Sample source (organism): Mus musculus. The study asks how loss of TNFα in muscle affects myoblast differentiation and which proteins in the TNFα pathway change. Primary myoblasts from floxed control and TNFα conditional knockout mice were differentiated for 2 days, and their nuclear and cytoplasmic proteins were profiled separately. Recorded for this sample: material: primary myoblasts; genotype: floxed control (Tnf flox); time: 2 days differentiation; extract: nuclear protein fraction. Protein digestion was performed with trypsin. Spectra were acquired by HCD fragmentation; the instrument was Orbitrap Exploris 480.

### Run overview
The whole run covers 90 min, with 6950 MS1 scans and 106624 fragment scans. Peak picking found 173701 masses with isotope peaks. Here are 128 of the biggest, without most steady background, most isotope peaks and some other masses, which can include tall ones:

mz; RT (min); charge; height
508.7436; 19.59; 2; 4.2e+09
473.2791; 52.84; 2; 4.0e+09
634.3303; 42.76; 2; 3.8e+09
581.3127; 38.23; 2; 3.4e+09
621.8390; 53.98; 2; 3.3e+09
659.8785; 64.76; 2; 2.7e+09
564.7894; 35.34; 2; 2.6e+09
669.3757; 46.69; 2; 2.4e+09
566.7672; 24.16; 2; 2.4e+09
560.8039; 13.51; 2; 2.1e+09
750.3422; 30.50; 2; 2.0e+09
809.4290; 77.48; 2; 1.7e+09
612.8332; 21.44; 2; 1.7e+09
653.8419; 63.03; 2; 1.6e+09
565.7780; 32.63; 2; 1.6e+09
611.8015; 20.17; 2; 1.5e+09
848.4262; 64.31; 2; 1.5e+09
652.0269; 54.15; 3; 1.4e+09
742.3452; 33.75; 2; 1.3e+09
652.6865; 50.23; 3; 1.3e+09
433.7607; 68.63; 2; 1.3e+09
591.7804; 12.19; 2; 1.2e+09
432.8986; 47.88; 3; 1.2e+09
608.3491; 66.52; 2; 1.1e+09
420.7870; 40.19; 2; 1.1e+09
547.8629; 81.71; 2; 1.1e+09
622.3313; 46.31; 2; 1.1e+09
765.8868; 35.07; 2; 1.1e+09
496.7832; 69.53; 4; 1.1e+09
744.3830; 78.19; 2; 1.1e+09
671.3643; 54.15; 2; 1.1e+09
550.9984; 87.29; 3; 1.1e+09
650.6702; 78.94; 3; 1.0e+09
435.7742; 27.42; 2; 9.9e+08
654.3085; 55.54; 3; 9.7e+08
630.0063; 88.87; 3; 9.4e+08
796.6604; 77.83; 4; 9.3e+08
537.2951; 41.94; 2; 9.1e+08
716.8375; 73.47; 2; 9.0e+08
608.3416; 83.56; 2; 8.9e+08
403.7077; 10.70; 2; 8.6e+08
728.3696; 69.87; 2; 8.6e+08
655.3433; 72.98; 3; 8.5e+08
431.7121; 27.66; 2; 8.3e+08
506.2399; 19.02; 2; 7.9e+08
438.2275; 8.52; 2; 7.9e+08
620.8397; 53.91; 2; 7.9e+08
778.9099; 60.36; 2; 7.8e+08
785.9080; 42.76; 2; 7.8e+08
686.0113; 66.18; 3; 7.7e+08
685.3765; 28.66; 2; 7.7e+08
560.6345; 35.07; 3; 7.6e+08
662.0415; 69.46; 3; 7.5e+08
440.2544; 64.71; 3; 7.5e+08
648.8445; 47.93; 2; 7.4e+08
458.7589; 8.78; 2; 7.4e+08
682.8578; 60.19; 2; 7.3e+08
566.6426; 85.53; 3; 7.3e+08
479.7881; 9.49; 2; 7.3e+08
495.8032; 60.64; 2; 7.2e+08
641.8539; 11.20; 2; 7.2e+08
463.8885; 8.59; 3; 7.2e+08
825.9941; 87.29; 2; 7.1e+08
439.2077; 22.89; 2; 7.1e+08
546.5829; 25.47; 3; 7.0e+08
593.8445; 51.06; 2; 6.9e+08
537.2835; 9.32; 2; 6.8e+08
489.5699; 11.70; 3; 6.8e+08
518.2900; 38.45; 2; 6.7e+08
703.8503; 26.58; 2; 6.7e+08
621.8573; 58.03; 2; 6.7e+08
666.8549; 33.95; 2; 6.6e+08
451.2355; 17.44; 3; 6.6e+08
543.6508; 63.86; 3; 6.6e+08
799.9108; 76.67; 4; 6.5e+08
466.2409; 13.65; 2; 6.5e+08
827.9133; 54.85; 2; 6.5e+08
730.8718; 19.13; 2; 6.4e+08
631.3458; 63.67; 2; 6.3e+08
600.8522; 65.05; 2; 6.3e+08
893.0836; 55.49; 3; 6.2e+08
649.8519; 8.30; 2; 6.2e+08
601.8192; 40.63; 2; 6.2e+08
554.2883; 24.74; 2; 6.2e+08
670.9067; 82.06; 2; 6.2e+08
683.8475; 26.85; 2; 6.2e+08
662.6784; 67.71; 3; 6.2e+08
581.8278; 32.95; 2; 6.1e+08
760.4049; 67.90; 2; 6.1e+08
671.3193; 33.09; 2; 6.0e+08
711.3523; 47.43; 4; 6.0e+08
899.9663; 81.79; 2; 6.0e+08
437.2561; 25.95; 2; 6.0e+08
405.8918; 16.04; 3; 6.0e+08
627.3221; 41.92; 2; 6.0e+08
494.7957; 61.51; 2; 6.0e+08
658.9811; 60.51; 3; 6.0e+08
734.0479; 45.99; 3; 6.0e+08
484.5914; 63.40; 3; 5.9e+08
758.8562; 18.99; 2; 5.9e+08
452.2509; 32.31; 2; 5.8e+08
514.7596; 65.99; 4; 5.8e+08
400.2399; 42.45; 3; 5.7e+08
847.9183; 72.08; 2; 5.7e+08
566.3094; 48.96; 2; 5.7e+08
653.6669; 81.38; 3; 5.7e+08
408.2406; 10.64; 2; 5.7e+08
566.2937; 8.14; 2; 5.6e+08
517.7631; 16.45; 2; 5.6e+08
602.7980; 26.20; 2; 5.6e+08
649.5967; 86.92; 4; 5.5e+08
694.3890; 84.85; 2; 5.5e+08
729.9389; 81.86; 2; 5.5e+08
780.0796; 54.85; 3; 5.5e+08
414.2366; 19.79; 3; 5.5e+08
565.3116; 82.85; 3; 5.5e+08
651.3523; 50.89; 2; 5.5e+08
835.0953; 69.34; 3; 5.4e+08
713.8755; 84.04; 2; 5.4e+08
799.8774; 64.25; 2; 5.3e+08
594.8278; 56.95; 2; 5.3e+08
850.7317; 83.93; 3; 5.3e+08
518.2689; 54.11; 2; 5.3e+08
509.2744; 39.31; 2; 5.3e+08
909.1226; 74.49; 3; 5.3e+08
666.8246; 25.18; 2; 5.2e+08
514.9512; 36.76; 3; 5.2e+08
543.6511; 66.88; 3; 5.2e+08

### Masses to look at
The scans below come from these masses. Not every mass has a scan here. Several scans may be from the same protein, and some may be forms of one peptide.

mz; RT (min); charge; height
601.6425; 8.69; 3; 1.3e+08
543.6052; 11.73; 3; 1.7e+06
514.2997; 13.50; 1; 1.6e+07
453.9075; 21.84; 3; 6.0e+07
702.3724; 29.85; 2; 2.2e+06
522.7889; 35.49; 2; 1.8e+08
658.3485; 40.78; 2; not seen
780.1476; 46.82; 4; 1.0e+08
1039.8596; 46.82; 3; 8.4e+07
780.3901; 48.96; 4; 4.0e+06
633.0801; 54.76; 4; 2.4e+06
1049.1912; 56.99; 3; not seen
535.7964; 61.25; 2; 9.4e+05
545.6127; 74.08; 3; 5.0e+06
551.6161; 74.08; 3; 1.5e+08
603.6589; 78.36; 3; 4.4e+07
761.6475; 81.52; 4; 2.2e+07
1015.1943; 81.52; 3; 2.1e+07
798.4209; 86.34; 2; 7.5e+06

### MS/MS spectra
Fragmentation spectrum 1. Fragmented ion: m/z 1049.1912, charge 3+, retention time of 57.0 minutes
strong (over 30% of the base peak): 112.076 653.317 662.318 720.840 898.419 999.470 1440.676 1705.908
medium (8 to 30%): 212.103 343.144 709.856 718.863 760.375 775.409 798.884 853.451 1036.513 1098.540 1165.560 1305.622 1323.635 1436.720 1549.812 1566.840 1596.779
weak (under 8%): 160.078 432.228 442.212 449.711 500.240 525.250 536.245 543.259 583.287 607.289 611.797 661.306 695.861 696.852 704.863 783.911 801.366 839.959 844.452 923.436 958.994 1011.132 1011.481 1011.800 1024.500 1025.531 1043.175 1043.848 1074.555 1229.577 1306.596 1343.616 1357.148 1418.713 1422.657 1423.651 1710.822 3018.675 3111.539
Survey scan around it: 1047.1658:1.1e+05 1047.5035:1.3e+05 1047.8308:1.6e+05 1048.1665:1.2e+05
Assignments: y4 = 536.245, y5 = 607.289, y7 = 801.366, y8 = 898.419, y8^2 = 449.711, y9 = 999.470, y9^2 = 500.240, y10 = 1098.540, y11 = 1229.577, y12 = 1343.616, y13 = 1440.676, y13^2 = 720.840, y14 = 1596.779, y14^2 = 798.884, b6 = 661.306, b7 = 760.375, b8 = 923.436, b9 = 1036.513, b10 = 1165.560, b10^2 = 583.287, b11^2 = 611.797, b12 = 1323.635, b12^2 = 662.318, b13 = 1436.720, b13^2 = 718.863, b14 = 1549.812, b14^2 = 775.409, b15 = 1705.908, b15^2 = 853.451, b17^2 = 958.994, y13-18 = 1422.657, y13-17 = 1423.651, b12-18 = 1305.622, b12-18^2 = 653.317, b13-18 = 1418.713, b13-18^2 = 709.856, b15-18^2 = 844.452, precursor-18^3 = 1043.175, internal PN = 212.103, internal PNM = 343.144, internal PNMV = 442.212, internal PNMVT = 543.259
Assignment: ALSDHHVYLEGTLLK[Formyl]PNMVTPGHAC[Carbamidomethyl]TQK
Assignment confidence: 0.90
Also possible: n/a
Source protein: Fructose-bisphosphate aldolase A (Aldoa, P05064)

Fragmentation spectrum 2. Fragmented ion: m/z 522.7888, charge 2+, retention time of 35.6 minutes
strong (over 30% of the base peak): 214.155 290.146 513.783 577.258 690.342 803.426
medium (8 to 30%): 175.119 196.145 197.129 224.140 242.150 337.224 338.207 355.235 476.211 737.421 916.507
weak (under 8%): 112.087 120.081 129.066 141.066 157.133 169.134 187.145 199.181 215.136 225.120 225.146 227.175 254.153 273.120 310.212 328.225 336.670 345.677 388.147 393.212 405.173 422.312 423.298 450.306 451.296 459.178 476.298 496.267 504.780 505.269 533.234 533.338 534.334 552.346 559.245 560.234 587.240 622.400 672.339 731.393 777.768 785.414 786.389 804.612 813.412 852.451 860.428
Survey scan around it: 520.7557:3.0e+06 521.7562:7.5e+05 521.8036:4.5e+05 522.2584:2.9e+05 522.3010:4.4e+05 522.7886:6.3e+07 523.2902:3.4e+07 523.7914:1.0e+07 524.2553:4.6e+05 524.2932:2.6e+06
Assignments: y1 = 175.119, y2 = 290.146, y3 = 405.173, y4 = 476.211, y5 = 577.258, y6 = 690.342, y6^2 = 345.677, y7 = 803.426, y8 = 916.507, b2 = 242.150, b3 = 355.235, y2-17 = 273.120, y3-17 = 388.147, y5-18 = 559.245, y5-17 = 560.234, y6-18^2 = 336.670, y7-18 = 785.414, y7-18^2 = 393.212, b2-18 = 224.140, b3-18 = 337.224, b3-17 = 338.207, b4-18 = 450.306, b4-17 = 451.296, b7-18 = 737.421, b8-18 = 852.451, a2 = 214.155, precursor-18^2 = 513.783, internal LL-28 = 199.181, internal LL = 227.175, internal LLT-18 = 310.212, internal LLT = 328.225, imm. R-17 = 112.087
Assignment: QLLLTADDR
Assignment confidence: 0.99
Also possible: n/a
Source protein: Fructose-bisphosphate aldolase A (Aldoa, P05064)

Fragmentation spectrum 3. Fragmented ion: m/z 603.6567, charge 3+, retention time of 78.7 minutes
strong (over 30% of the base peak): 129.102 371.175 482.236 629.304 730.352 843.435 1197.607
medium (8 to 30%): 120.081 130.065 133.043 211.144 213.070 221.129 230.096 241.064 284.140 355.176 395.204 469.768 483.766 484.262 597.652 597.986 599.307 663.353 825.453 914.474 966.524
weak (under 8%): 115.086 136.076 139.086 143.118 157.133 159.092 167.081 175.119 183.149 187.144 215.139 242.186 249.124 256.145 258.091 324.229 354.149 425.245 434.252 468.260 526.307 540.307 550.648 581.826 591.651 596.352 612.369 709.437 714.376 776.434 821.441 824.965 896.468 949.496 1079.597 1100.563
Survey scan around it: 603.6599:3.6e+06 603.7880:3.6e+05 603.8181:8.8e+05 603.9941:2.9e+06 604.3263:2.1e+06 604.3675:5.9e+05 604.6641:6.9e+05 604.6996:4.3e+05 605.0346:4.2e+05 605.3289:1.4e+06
Assignments: y1 = 175.119, y3 = 395.204, y4 = 482.236, y5 = 629.304, y6 = 730.352, y7 = 843.435, y8 = 914.474, y9 = 1100.563, y10 = 1197.607, y10^2 = 599.307, y11^2 = 663.353, y13^2 = 776.434, y14^2 = 824.965, b2 = 258.091, b3 = 371.175, b4 = 484.262, b8 = 966.524, b8^2 = 483.766, b9^2 = 540.307, y8-18 = 896.468, b8-17 = 949.496, b10-18^2 = 581.826, a1 = 133.043, a2 = 230.096, precursor-18^3 = 597.652, precursor-17^3 = 597.986, internal PL-28 = 183.149, internal LT-28 = 187.144, internal PL = 211.144, internal LT = 215.139, internal TF-28 = 221.129, internal LK = 242.186, internal TF = 249.124, internal PW-28 = 256.145, internal PW = 284.140, internal PLL = 324.229, internal PWA = 355.176, internal PWAL = 468.260, imm. F = 120.081, imm. Y = 136.076, imm. W = 159.092
Assignment: C[Carbamidomethyl]PLLKPWALTFSYGR
Assignment confidence: 0.99
Also possible: n/a
Source protein: Fructose-bisphosphate aldolase A (Aldoa, P05064)

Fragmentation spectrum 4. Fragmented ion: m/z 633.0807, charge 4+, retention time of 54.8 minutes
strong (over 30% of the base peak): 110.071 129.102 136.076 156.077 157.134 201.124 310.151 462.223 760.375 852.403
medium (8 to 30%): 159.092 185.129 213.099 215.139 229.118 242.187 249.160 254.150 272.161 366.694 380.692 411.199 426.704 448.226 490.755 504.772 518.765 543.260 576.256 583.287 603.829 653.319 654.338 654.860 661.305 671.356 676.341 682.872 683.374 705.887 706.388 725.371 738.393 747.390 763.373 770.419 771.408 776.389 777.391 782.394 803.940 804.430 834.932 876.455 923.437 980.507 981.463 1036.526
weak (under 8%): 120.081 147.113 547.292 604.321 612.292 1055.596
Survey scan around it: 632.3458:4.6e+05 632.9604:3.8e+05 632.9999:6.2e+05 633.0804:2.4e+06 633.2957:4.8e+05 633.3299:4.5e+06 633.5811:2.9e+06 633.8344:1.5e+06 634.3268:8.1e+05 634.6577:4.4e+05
Relative to scan 1, this peptide measures about 616.26 Da lighter. Recurring here: scan 1's b6, b7, b8, b9 and b10^2. Moved by the same mass, divided by the ion's charge: scan 1's y14 to 980.507 (y9 here), y14^2 to 490.755 (y9^2 here).
Assignments: y1 = 156.077, y2 = 213.099, y3 = 310.151, y4 = 411.199, y8 = 852.403, y8^2 = 426.704, y9 = 980.507, y9^2 = 490.755, y10^2 = 547.292, y13^2 = 682.872, y14^2 = 747.390, y15^2 = 803.940, y21^3 = 782.394, b2 = 185.129, b3 = 272.161, b6 = 661.305, b7 = 760.375, b7^2 = 380.692, b8 = 923.437, b8^2 = 462.223, b9 = 1036.526, b9^2 = 518.765, b10^2 = 583.287, y14-18^2 = 738.393, y16-18^2 = 876.455, b3-18 = 254.150, b12-18^2 = 653.319, a2 = 157.134, internal LS = 201.124, internal TL = 215.139, internal LK = 242.187, internal PNMVT = 543.260, imm. H = 110.071, imm. Y = 136.076, y13^2 iso1 = 683.374
Assignment: ALSDHHVYLEGTLLKPNMVTPGH
Assignment confidence: 0.99
Also possible: n/a
Source protein: Fructose-bisphosphate aldolase A (Aldoa, P05064) (or a close relative)

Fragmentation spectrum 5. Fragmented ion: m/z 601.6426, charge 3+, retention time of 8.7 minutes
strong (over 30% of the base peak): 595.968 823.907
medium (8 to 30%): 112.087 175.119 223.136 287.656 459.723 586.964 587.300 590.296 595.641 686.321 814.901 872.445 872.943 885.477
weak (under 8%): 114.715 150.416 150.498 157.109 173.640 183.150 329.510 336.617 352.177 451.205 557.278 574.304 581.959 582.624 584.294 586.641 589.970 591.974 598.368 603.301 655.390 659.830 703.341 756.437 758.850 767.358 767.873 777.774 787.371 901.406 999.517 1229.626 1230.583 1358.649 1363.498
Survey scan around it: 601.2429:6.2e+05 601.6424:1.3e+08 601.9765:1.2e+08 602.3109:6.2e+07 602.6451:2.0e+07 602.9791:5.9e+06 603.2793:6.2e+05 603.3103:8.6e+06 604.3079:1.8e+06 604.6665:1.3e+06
Assignments: y1 = 175.119, y3^2 = 223.136, y4 = 574.304, y4^2 = 287.656, y5 = 703.341, y5^2 = 352.177, y7^2 = 459.723, y11^2 = 659.830, y13^2 = 767.358, y14^2 = 823.907, b5 = 598.368, b6 = 655.390, b7 = 756.437, b8 = 885.477, b9 = 999.517, b11 = 1229.626, b12 = 1358.649, b14^2 = 814.901, y1-18 = 157.109, y4-17 = 557.278, y5-17 = 686.321, y6-17 = 787.371, y7-17 = 901.406, y7-17^2 = 451.205, y13-17^2 = 758.850, precursor-18^3 = 595.641, precursor-17^3 = 595.968, imm. R-17 = 112.087
Assignment: RLQSIGTENTEENRR
Assignment confidence: 0.99
Also possible: n/a
Source protein: Fructose-bisphosphate aldolase A (Aldoa, P05064)

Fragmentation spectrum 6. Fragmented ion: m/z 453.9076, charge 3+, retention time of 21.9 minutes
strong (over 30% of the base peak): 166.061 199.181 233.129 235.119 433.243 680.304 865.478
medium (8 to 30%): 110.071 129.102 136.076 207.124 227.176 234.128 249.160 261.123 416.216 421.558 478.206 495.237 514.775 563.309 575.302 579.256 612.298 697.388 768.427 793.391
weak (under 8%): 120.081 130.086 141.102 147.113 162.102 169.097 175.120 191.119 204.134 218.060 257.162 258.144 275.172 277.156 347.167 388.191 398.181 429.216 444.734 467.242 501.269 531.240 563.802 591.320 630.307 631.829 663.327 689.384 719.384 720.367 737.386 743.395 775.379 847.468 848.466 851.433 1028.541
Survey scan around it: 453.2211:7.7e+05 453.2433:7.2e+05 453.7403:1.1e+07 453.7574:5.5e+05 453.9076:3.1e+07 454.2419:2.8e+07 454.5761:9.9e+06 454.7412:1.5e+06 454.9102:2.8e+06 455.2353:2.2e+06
Assignments: y1 = 147.113, y2 = 275.172, y4 = 501.269, y6 = 697.388, y7 = 768.427, y8 = 865.478, y8^2 = 433.243, y9 = 1028.541, y9^2 = 514.775, y11^2 = 631.829, y11^3 = 421.558, b2 = 235.119, b4 = 495.237, b6 = 663.327, y1-18 = 129.102, y1-17 = 130.086, y2-18 = 257.162, y2-17 = 258.144, y8-18 = 847.468, a2 = 207.124, a4 = 467.242, internal PA-28 = 141.102, internal PA = 169.097, internal PY-28 = 233.129, internal PY = 261.123, internal HPY = 398.181, internal PYPA = 429.216, imm. H = 110.071, imm. Y = 136.076
Assignment: PHPYPALT[Dehydrated]PEQK
Assignment confidence: 0.85
Also possible: n/a
Source protein: Fructose-bisphosphate aldolase A (Aldoa, P05064)

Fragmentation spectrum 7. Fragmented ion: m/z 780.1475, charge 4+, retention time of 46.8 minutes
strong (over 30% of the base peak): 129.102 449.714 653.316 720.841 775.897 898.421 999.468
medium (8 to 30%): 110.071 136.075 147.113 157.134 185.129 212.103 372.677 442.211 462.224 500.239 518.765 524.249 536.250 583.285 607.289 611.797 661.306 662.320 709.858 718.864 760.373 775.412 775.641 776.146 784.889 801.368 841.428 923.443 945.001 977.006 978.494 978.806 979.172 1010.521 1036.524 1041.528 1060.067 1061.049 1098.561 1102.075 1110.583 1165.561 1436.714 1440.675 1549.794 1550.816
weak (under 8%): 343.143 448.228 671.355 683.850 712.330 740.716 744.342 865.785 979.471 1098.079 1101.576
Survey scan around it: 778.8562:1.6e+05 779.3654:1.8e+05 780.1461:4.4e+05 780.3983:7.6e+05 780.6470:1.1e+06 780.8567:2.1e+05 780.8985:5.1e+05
Against scan 1, the neutral mass is about 27.99 Da lighter. The peaks in common include that scan's y5, y7, y8, y8^2, y9, y9^2, y13 and y13^2. Shifted by that mass, divided by the ion's charge: that scan's b17^2 to 945.001, y14^2 to 784.889.
Assignments: y1 = 147.113, y4 = 536.250, y5 = 607.289, y6 = 744.342, y6^2 = 372.677, y7 = 801.368, y8 = 898.421, y8^2 = 449.714, y9 = 999.468, y9^2 = 500.239, y13 = 1440.675, y13^2 = 720.841, y14^2 = 784.889, y15^2 = 841.428, y18^2 = 977.006, y19^2 = 1041.528, y20^2 = 1098.079, y26^3 = 978.494, b2 = 185.129, b5 = 524.249, b6 = 661.306, b7 = 760.373, b8 = 923.443, b8^2 = 462.224, b9 = 1036.524, b9^2 = 518.765, b10 = 1165.561, b10^2 = 583.285, b11^2 = 611.797, b12^2 = 662.320, b13 = 1436.714, b13^2 = 718.864, b14 = 1549.794, b14^2 = 775.412, b17^2 = 945.001, b18^2 = 1010.521, b20^2 = 1110.583, b20^3 = 740.716, y1-18 = 129.102, y13-17^2 = 712.330, b12-18^2 = 653.316, b13-18^2 = 709.858, b20-18^2 = 1101.576, b20-17^2 = 1102.075, a2 = 157.134, precursor-18^4 = 775.641, precursor-17^4 = 775.897, internal PN = 212.103, internal PNM = 343.143, internal PNMV = 442.211, imm. H = 110.071, imm. Y = 136.075, precursor-17^4 iso1 = 776.146
Assignment: ALSDHHVYLEGTLLKPNMVTPGHAC[Carbamidomethyl]TQK
Assignment confidence: 0.99
Also possible: n/a
Source protein: Fructose-bisphosphate aldolase A (Aldoa, P05064)

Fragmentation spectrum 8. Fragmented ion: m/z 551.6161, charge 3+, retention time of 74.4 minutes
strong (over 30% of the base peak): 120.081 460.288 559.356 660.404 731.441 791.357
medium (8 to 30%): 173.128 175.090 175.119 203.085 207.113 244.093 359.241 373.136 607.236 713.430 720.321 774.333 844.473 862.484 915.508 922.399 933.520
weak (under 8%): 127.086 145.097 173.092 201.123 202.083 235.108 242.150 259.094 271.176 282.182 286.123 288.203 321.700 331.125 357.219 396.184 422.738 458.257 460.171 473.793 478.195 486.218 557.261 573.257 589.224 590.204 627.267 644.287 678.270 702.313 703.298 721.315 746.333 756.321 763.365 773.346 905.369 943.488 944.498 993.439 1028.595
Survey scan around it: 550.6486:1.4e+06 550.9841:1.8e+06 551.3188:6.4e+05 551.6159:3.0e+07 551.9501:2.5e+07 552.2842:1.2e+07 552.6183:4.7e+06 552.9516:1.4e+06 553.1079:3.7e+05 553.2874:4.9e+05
Assignments: y1 = 175.119, y2 = 288.203, y3 = 359.241, y4 = 460.288, y5 = 559.356, y6 = 660.404, y7 = 731.441, y8 = 862.484, y9 = 933.520, b2 = 235.108, b4 = 478.195, b5 = 607.236, b6 = 720.321, b7 = 791.357, b8 = 922.399, b9 = 993.439, y2-17 = 271.176, y6-18^2 = 321.700, y7-18 = 713.430, y7-18^2 = 357.219, y8-18 = 844.473, y8-18^2 = 422.738, y9-18 = 915.508, y9-18^2 = 458.257, y10-18 = 1028.595, b5-18 = 589.224, b5-17 = 590.204, b6-18 = 702.313, b6-17 = 703.298, b7-18 = 773.346, b7-17 = 774.333, b8-17 = 905.369, a2 = 207.113, a7 = 763.365, internal AT-28 = 145.097, internal AT = 173.092, internal TV-28 = 173.128, internal AM-28 = 175.090, internal TV = 201.123, internal SN = 202.083, internal AM = 203.085, internal NE = 244.093, internal EE = 259.094, internal SNE = 331.125, internal NEE = 373.136, internal SNEE = 460.171, internal NEEI = 486.218, imm. F = 120.081
Assignment: FSNEEIAMATVTALR
Assignment confidence: 0.99
Also possible: n/a
Source protein: Fructose-bisphosphate aldolase A (Aldoa, P05064)

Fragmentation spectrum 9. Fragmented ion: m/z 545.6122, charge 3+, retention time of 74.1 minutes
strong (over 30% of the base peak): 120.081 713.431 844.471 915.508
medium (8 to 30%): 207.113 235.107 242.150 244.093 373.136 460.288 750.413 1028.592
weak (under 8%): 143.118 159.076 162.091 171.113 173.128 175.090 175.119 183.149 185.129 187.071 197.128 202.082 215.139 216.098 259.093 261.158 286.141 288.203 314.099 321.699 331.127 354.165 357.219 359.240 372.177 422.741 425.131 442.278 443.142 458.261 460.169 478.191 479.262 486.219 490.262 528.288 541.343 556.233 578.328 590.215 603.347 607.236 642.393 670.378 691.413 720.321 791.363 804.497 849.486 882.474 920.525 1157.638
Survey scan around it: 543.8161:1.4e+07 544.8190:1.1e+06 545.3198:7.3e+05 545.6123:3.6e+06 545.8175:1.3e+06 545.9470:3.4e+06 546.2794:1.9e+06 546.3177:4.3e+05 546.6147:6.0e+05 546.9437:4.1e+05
Compared with scan 8, this peptide measures about 18.01 Da lighter. Shared peaks include scan 8's b4, b5, b6, b7, y1, y2, y3 and y4. Moved by the same mass: that scan's y6 to 642.393, y7 to 713.431, y8 to 844.471, y9 to 915.508.
Assignments: y1 = 175.119, y2 = 288.203, y3 = 359.240, y4 = 460.288, y6 = 642.393, y6^2 = 321.699, y7 = 713.431, y7^2 = 357.219, y8 = 844.471, y8^2 = 422.741, y9 = 915.508, y9^2 = 458.261, y10 = 1028.592, y11 = 1157.638, b2 = 235.107, b4 = 478.191, b5 = 607.236, b6 = 720.321, b7 = 791.363, y4-18 = 442.278, y5-18 = 541.343, b5-17 = 590.215, a2 = 207.113, internal IA = 185.129, internal SN = 202.082, internal NE-28 = 216.098, internal NE = 244.093, internal EE = 259.093, internal SNE = 331.127, internal EEI-18 = 354.165, internal EEI = 372.177, internal NEE = 373.136, internal SNEE = 460.169, internal NEEI = 486.219, imm. F = 120.081
Assignment: FSNEEIAMAT[Dehydrated]VTALR
Assignment confidence: 0.65
Also possible: FSNEEIAMATVT[Dehydrated]ALR (confidence 0.10)
Source protein: Fructose-bisphosphate aldolase A (Aldoa, P05064), if the peptide is right

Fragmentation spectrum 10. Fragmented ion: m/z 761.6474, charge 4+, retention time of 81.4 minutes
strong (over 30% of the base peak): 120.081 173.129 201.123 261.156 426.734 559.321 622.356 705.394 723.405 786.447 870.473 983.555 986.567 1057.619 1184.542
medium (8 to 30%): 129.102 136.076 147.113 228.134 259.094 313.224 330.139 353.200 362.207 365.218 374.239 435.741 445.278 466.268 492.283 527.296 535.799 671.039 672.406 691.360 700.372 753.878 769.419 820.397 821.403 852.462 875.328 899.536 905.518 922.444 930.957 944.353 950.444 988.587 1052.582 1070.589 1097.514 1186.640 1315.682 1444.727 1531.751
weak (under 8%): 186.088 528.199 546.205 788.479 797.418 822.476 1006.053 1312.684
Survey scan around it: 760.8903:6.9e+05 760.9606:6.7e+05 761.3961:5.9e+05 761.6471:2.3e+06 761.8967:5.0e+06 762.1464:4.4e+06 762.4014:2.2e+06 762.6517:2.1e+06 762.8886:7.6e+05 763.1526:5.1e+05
Assignments: y1 = 147.113, y2 = 261.156, y3 = 374.239, y4 = 445.278, y5 = 559.321, y6 = 672.406, y7 = 786.447, y8 = 899.536, y9 = 986.567, y11 = 1186.640, y12 = 1315.682, y13 = 1444.727, y14 = 1531.751, y18^2 = 930.957, b2 = 201.123, b5 = 466.268, b8 = 723.405, b9 = 822.476, b11 = 1070.589, y1-18 = 129.102, y7-17 = 769.419, y15-18^2 = 821.403, y18-17^2 = 922.444, b8-18 = 705.394, b10-18 = 905.518, b11-18 = 1052.582, a2 = 173.129, internal GQ = 186.088, internal IN = 228.134, internal EE = 259.094, internal SGGQ = 330.139, internal TFL = 362.207, internal VPPA = 365.218, imm. F = 120.081
Assignment: TVPPAVTGVTFLSGGQSEEEASINLNAINK
Assignment confidence: 0.99
Also possible: n/a
Source protein: Fructose-bisphosphate aldolase A (Aldoa, P05064)

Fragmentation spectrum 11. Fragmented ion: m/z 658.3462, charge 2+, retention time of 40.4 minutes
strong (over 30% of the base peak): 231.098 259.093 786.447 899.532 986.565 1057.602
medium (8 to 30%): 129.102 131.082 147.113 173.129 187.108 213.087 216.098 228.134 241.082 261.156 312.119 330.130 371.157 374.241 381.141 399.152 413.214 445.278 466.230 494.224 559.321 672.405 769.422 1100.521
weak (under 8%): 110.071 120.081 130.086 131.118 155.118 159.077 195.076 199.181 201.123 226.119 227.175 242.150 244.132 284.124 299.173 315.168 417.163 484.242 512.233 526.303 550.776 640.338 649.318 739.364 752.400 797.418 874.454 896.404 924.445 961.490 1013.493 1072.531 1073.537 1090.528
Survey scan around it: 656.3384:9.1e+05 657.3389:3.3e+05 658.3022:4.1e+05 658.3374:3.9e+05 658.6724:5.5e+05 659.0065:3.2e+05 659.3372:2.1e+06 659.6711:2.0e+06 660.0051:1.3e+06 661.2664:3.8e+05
Relative to scan 10, the neutral mass is about 1727.88 Da lighter. The peaks in common include scan 10's y2, y3, y4, y5, y6, y7, y8 and y9.
Assignments: y1 = 147.113, y2 = 261.156, y3 = 374.241, y4 = 445.278, y5 = 559.321, y6 = 672.405, y7 = 786.447, y8 = 899.532, y9 = 986.565, y10 = 1057.602, b2 = 259.093, b3 = 330.130, b4 = 417.163, y1-18 = 129.102, y1-17 = 130.086, y2-17 = 244.132, y7-17 = 769.422, b2-18 = 241.082, b3-18 = 312.119, b4-18 = 399.152, b5-18 = 512.233, b7-18 = 739.364, b9-18 = 924.445, a2 = 231.098, internal AS-28 = 131.082, internal AS = 159.077, internal SI-28 = 173.129, internal SI = 201.123, internal IN = 228.134, internal LNA = 299.173, internal SIN = 315.168, internal NLNA = 413.214
Assignment: EEASINLNAINK
Assignment confidence: 0.99
Also possible: n/a
Source protein: Fructose-bisphosphate aldolase A (Aldoa, P05064)

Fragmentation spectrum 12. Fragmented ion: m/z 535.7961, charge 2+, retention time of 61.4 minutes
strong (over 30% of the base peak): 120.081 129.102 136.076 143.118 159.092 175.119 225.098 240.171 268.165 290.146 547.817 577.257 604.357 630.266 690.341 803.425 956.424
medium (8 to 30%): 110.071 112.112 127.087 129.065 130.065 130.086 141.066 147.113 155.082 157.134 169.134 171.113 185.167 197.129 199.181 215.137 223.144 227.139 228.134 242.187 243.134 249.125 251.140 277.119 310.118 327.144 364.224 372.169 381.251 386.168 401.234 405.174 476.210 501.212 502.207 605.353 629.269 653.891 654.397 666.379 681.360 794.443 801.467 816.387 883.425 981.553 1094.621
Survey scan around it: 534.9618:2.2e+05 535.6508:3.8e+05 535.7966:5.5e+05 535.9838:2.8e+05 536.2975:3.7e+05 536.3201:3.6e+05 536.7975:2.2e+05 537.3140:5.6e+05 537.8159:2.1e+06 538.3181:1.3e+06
Relative to scan 2, the neutral mass is about 26.01 Da heavier. Recurring here: that scan's y1, y2, y3, y4, y5, y6 and y7. Moved by the same mass: that scan's b2 to 268.165, b3 to 381.251.
Assignments: y1 = 175.119, y2 = 290.146, y3 = 405.174, y4 = 476.210, y5 = 577.257, y6 = 690.341, y7 = 803.425, b1 = 155.082, b2 = 268.165, b3 = 381.251, b2-17 = 251.140, b3-17 = 364.224, a1 = 127.087, a2 = 240.171
Assignment: [Delta:H(2)C(2)]-QLLLTADDR
Assignment confidence: 0.75
Also possible: n/a
Source protein: Fructose-bisphosphate aldolase A (Aldoa, P05064), if the peptide is right

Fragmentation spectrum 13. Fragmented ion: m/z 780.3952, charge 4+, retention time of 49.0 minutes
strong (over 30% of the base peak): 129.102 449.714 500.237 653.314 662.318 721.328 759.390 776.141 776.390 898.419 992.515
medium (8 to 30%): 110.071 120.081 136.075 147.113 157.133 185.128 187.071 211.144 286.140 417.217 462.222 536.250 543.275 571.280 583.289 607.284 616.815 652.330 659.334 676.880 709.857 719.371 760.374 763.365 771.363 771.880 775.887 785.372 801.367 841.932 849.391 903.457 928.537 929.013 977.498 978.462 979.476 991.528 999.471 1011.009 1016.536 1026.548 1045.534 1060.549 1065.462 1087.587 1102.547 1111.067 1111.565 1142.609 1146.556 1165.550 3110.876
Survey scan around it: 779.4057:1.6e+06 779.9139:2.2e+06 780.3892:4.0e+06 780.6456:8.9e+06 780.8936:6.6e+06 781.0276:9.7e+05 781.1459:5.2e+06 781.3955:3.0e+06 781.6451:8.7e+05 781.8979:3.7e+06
Against scan 7, this peptide measures about 0.99 Da heavier. The peaks in common include scan 7's y1, y4, y5, y7, y8, y8^2, y9 and y9^2. Moved by the same mass, divided by the ion's charge: that scan's b18^2 to 1011.009, b20^2 to 1111.067, y13^2 to 721.328, y14^2 to 785.372, y15^2 to 841.932.
Assignments: y1 = 147.113, y4 = 536.250, y5 = 607.284, y7 = 801.367, y8 = 898.419, y8^2 = 449.714, y9 = 999.471, y9^2 = 500.237, y13^2 = 721.328, y14^2 = 785.372, y15^2 = 841.932, y18^2 = 977.498, b2 = 185.128, b7 = 760.374, b8^2 = 462.222, b10 = 1165.550, b10^2 = 583.289, b12^2 = 662.318, b18^2 = 1011.009, b19^2 = 1060.549, b20^2 = 1111.067, y1-18 = 129.102, b12-18^2 = 653.314, b13-18^2 = 709.857, b20-17^2 = 1102.547, a2 = 157.133, precursor-18^4 = 775.887, precursor-17^4 = 776.141, internal EG = 187.071, imm. H = 110.071, imm. Y = 136.075, precursor-17^4 iso1 = 776.390, b20^2 iso1 = 1111.565
Assignment: ALSDHHVYLEGTLLKPN[Deamidated]MVTPGHAC[Carbamidomethyl]TQK
Assignment confidence: 0.90
Also possible: n/a
Source protein: Fructose-bisphosphate aldolase A (Aldoa, P05064)

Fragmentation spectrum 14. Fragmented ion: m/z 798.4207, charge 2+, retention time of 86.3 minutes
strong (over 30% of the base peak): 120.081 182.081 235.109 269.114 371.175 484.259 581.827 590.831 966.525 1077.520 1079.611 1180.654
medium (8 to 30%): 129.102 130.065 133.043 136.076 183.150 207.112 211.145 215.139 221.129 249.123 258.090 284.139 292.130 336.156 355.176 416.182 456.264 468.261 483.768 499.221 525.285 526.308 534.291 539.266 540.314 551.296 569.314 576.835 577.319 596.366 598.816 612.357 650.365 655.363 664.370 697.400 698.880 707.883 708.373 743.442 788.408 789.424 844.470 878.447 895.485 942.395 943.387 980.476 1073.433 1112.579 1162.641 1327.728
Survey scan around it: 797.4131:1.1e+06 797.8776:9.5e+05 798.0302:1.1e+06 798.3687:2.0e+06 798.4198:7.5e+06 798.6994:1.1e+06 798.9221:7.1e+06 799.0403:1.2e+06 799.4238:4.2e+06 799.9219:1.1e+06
Compared with scan 3, this peptide measures about 213.12 Da lighter. The peaks in common include that scan's b2, b3, b4, b8, b8^2 and b9^2. Moved by the same mass: that scan's y3 to 182.081 (y1 here), y4 to 269.114 (y2 here), y5 to 416.182 (y3 here).
Assignments: y1 = 182.081, y2 = 269.114, y3 = 416.182, y9 = 1112.579, b2 = 258.090, b3 = 371.175, b4 = 484.259, b5 = 612.357, b7 = 895.485, b8 = 966.525, b8^2 = 483.768, b9 = 1079.611, b9^2 = 540.314, b10 = 1180.654, b10^2 = 590.831, b11 = 1327.728, b11^2 = 664.370, b12^2 = 707.883, y4-18 = 499.221, b10-18 = 1162.641, b10-18^2 = 581.827, b11-18^2 = 655.363, b12-18^2 = 698.880, a1 = 133.043, a4 = 456.264, precursor-18^2 = 789.424, internal PL-28 = 183.150, internal FS-28 = 207.112, internal PL = 211.145, internal LT = 215.139, internal TF-28 = 221.129, internal FS = 235.109, internal TF = 249.123, internal PW = 284.139, internal TFS = 336.156, internal PWA = 355.176, internal PWAL = 468.261, imm. F = 120.081, imm. Y = 136.076
Assignment: C[Carbamidomethyl]PLLKPWALTFSY
Assignment confidence: 0.99
Also possible: n/a
Source protein: Fructose-bisphosphate aldolase A (Aldoa, P05064)

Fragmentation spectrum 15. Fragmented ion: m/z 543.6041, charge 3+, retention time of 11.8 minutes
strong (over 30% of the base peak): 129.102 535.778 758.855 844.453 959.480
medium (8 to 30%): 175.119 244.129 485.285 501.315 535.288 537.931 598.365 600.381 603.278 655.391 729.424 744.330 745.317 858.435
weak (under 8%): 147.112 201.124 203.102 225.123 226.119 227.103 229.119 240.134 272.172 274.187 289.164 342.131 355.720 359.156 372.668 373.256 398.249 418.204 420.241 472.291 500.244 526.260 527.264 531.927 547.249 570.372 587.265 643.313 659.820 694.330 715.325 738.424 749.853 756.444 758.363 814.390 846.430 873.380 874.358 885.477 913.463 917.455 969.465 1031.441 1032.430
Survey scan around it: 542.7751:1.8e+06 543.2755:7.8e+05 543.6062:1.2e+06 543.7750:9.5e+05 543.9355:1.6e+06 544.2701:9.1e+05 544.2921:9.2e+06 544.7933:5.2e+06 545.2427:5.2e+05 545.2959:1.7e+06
Compared with scan 5, this peptide measures about 174.12 Da lighter. Recurring here: scan 5's b5, b6, b7, b8 and y1. Shifted by that mass, divided by the ion's charge: scan 5's y7^2 to 372.668 (y6^2 here).
Assignments: y1 = 175.119, y2 = 289.164, y3 = 418.204, y4 = 547.249, y6 = 744.330, y6^2 = 372.668, y7 = 873.380, y9 = 1031.441, b3 = 398.249, b4 = 485.285, b5 = 598.365, b6 = 655.391, b7 = 756.444, b8 = 885.477, b7-18 = 738.424, a5 = 570.372, precursor-17^3 = 537.931
Assignment: RLQSIGTENT[Dehydrated]EENR
Assignment confidence: 0.85
Also possible: n/a
Source protein: Fructose-bisphosphate aldolase A (Aldoa, P05064)

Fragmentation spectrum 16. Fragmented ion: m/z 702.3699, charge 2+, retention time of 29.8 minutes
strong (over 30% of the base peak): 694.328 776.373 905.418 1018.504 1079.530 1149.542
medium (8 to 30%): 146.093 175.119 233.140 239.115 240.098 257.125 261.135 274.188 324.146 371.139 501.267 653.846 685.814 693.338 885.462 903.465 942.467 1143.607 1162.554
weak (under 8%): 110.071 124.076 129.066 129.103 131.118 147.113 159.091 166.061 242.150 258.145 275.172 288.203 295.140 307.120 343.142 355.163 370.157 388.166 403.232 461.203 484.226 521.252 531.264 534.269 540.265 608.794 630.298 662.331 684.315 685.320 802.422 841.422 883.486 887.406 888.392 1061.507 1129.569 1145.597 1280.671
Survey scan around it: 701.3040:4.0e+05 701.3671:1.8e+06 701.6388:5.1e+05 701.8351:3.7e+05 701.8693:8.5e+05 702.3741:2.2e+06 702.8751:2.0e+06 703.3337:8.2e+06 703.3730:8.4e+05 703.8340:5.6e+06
Compared with scan 6, this peptide measures about 44.02 Da heavier. The peaks in common include that scan's y1, y2 and y4.
Assignments: y1 = 147.113, y2 = 275.172, y4 = 501.267, y8 = 883.486, y10 = 1143.607, y11 = 1280.671, b1 = 124.076, b2 = 261.135, b4 = 521.252, b7 = 802.422, b8 = 903.465, b10 = 1129.569, y1-18 = 129.103, y2-17 = 258.145, b8-18 = 885.462, a2 = 233.140, internal PEQ = 355.163, imm. H = 110.071
Assignment: [Delta:H(2)C(2)]-PHPYPALTPEQK
Assignment confidence: 0.65
Also possible: n/a
Source protein: Fructose-bisphosphate aldolase A (Aldoa, P05064), if the peptide is right

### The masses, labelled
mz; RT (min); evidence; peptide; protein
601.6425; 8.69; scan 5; RLQSIGTENTEENRR; Aldoa
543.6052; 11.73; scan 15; RLQSIGTENT[Dehydrated]EENR; Aldoa
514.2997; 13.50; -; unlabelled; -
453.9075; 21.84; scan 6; PHPYPALT[Dehydrated]PEQK; Aldoa
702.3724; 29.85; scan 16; [Delta:H(2)C(2)]-PHPYPALTPEQK (uncertain); Aldoa, if the peptide is right
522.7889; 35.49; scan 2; QLLLTADDR; Aldoa
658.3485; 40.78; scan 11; EEASINLNAINK; Aldoa
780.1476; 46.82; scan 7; ALSDHHVYLEGTLLKPNMVTPGHAC[Carbamidomethyl]TQK; Aldoa
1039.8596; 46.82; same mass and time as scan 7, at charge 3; ALSDHHVYLEGTLLKPNMVTPGHAC[Carbamidomethyl]TQK; Aldoa
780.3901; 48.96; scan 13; ALSDHHVYLEGTLLKPN[Deamidated]MVTPGHAC[Carbamidomethyl]TQK; Aldoa
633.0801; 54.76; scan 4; ALSDHHVYLEGTLLKPNMVTPGH; Aldoa (or a close relative)
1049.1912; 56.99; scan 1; ALSDHHVYLEGTLLK[Formyl]PNMVTPGHAC[Carbamidomethyl]TQK; Aldoa
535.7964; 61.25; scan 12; [Delta:H(2)C(2)]-QLLLTADDR (uncertain); Aldoa, if the peptide is right
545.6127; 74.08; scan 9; FSNEEIAMAT[Dehydrated]VTALR (uncertain); Aldoa, if the peptide is right
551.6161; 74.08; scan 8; FSNEEIAMATVTALR; Aldoa
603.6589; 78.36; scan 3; C[Carbamidomethyl]PLLKPWALTFSYGR; Aldoa
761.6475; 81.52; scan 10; TVPPAVTGVTFLSGGQSEEEASINLNAINK; Aldoa
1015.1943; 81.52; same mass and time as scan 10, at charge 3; TVPPAVTGVTFLSGGQSEEEASINLNAINK; Aldoa
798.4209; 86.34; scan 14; C[Carbamidomethyl]PLLKPWALTFSY; Aldoa

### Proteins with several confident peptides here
- Scans 1, 2, 3, 4, 5, 6, 7, 8, 10, 11, 13, 14 and 15: 11 peptides of Fructose-bisphosphate aldolase A (Aldoa, P05064). These scans cover residues 2-13, 43-57, 61-69, 216-258 and 260-304 of its 364 residues. 1 of the peptides could also come from a close relative. Scans 9, 12 and 16 may belong here too.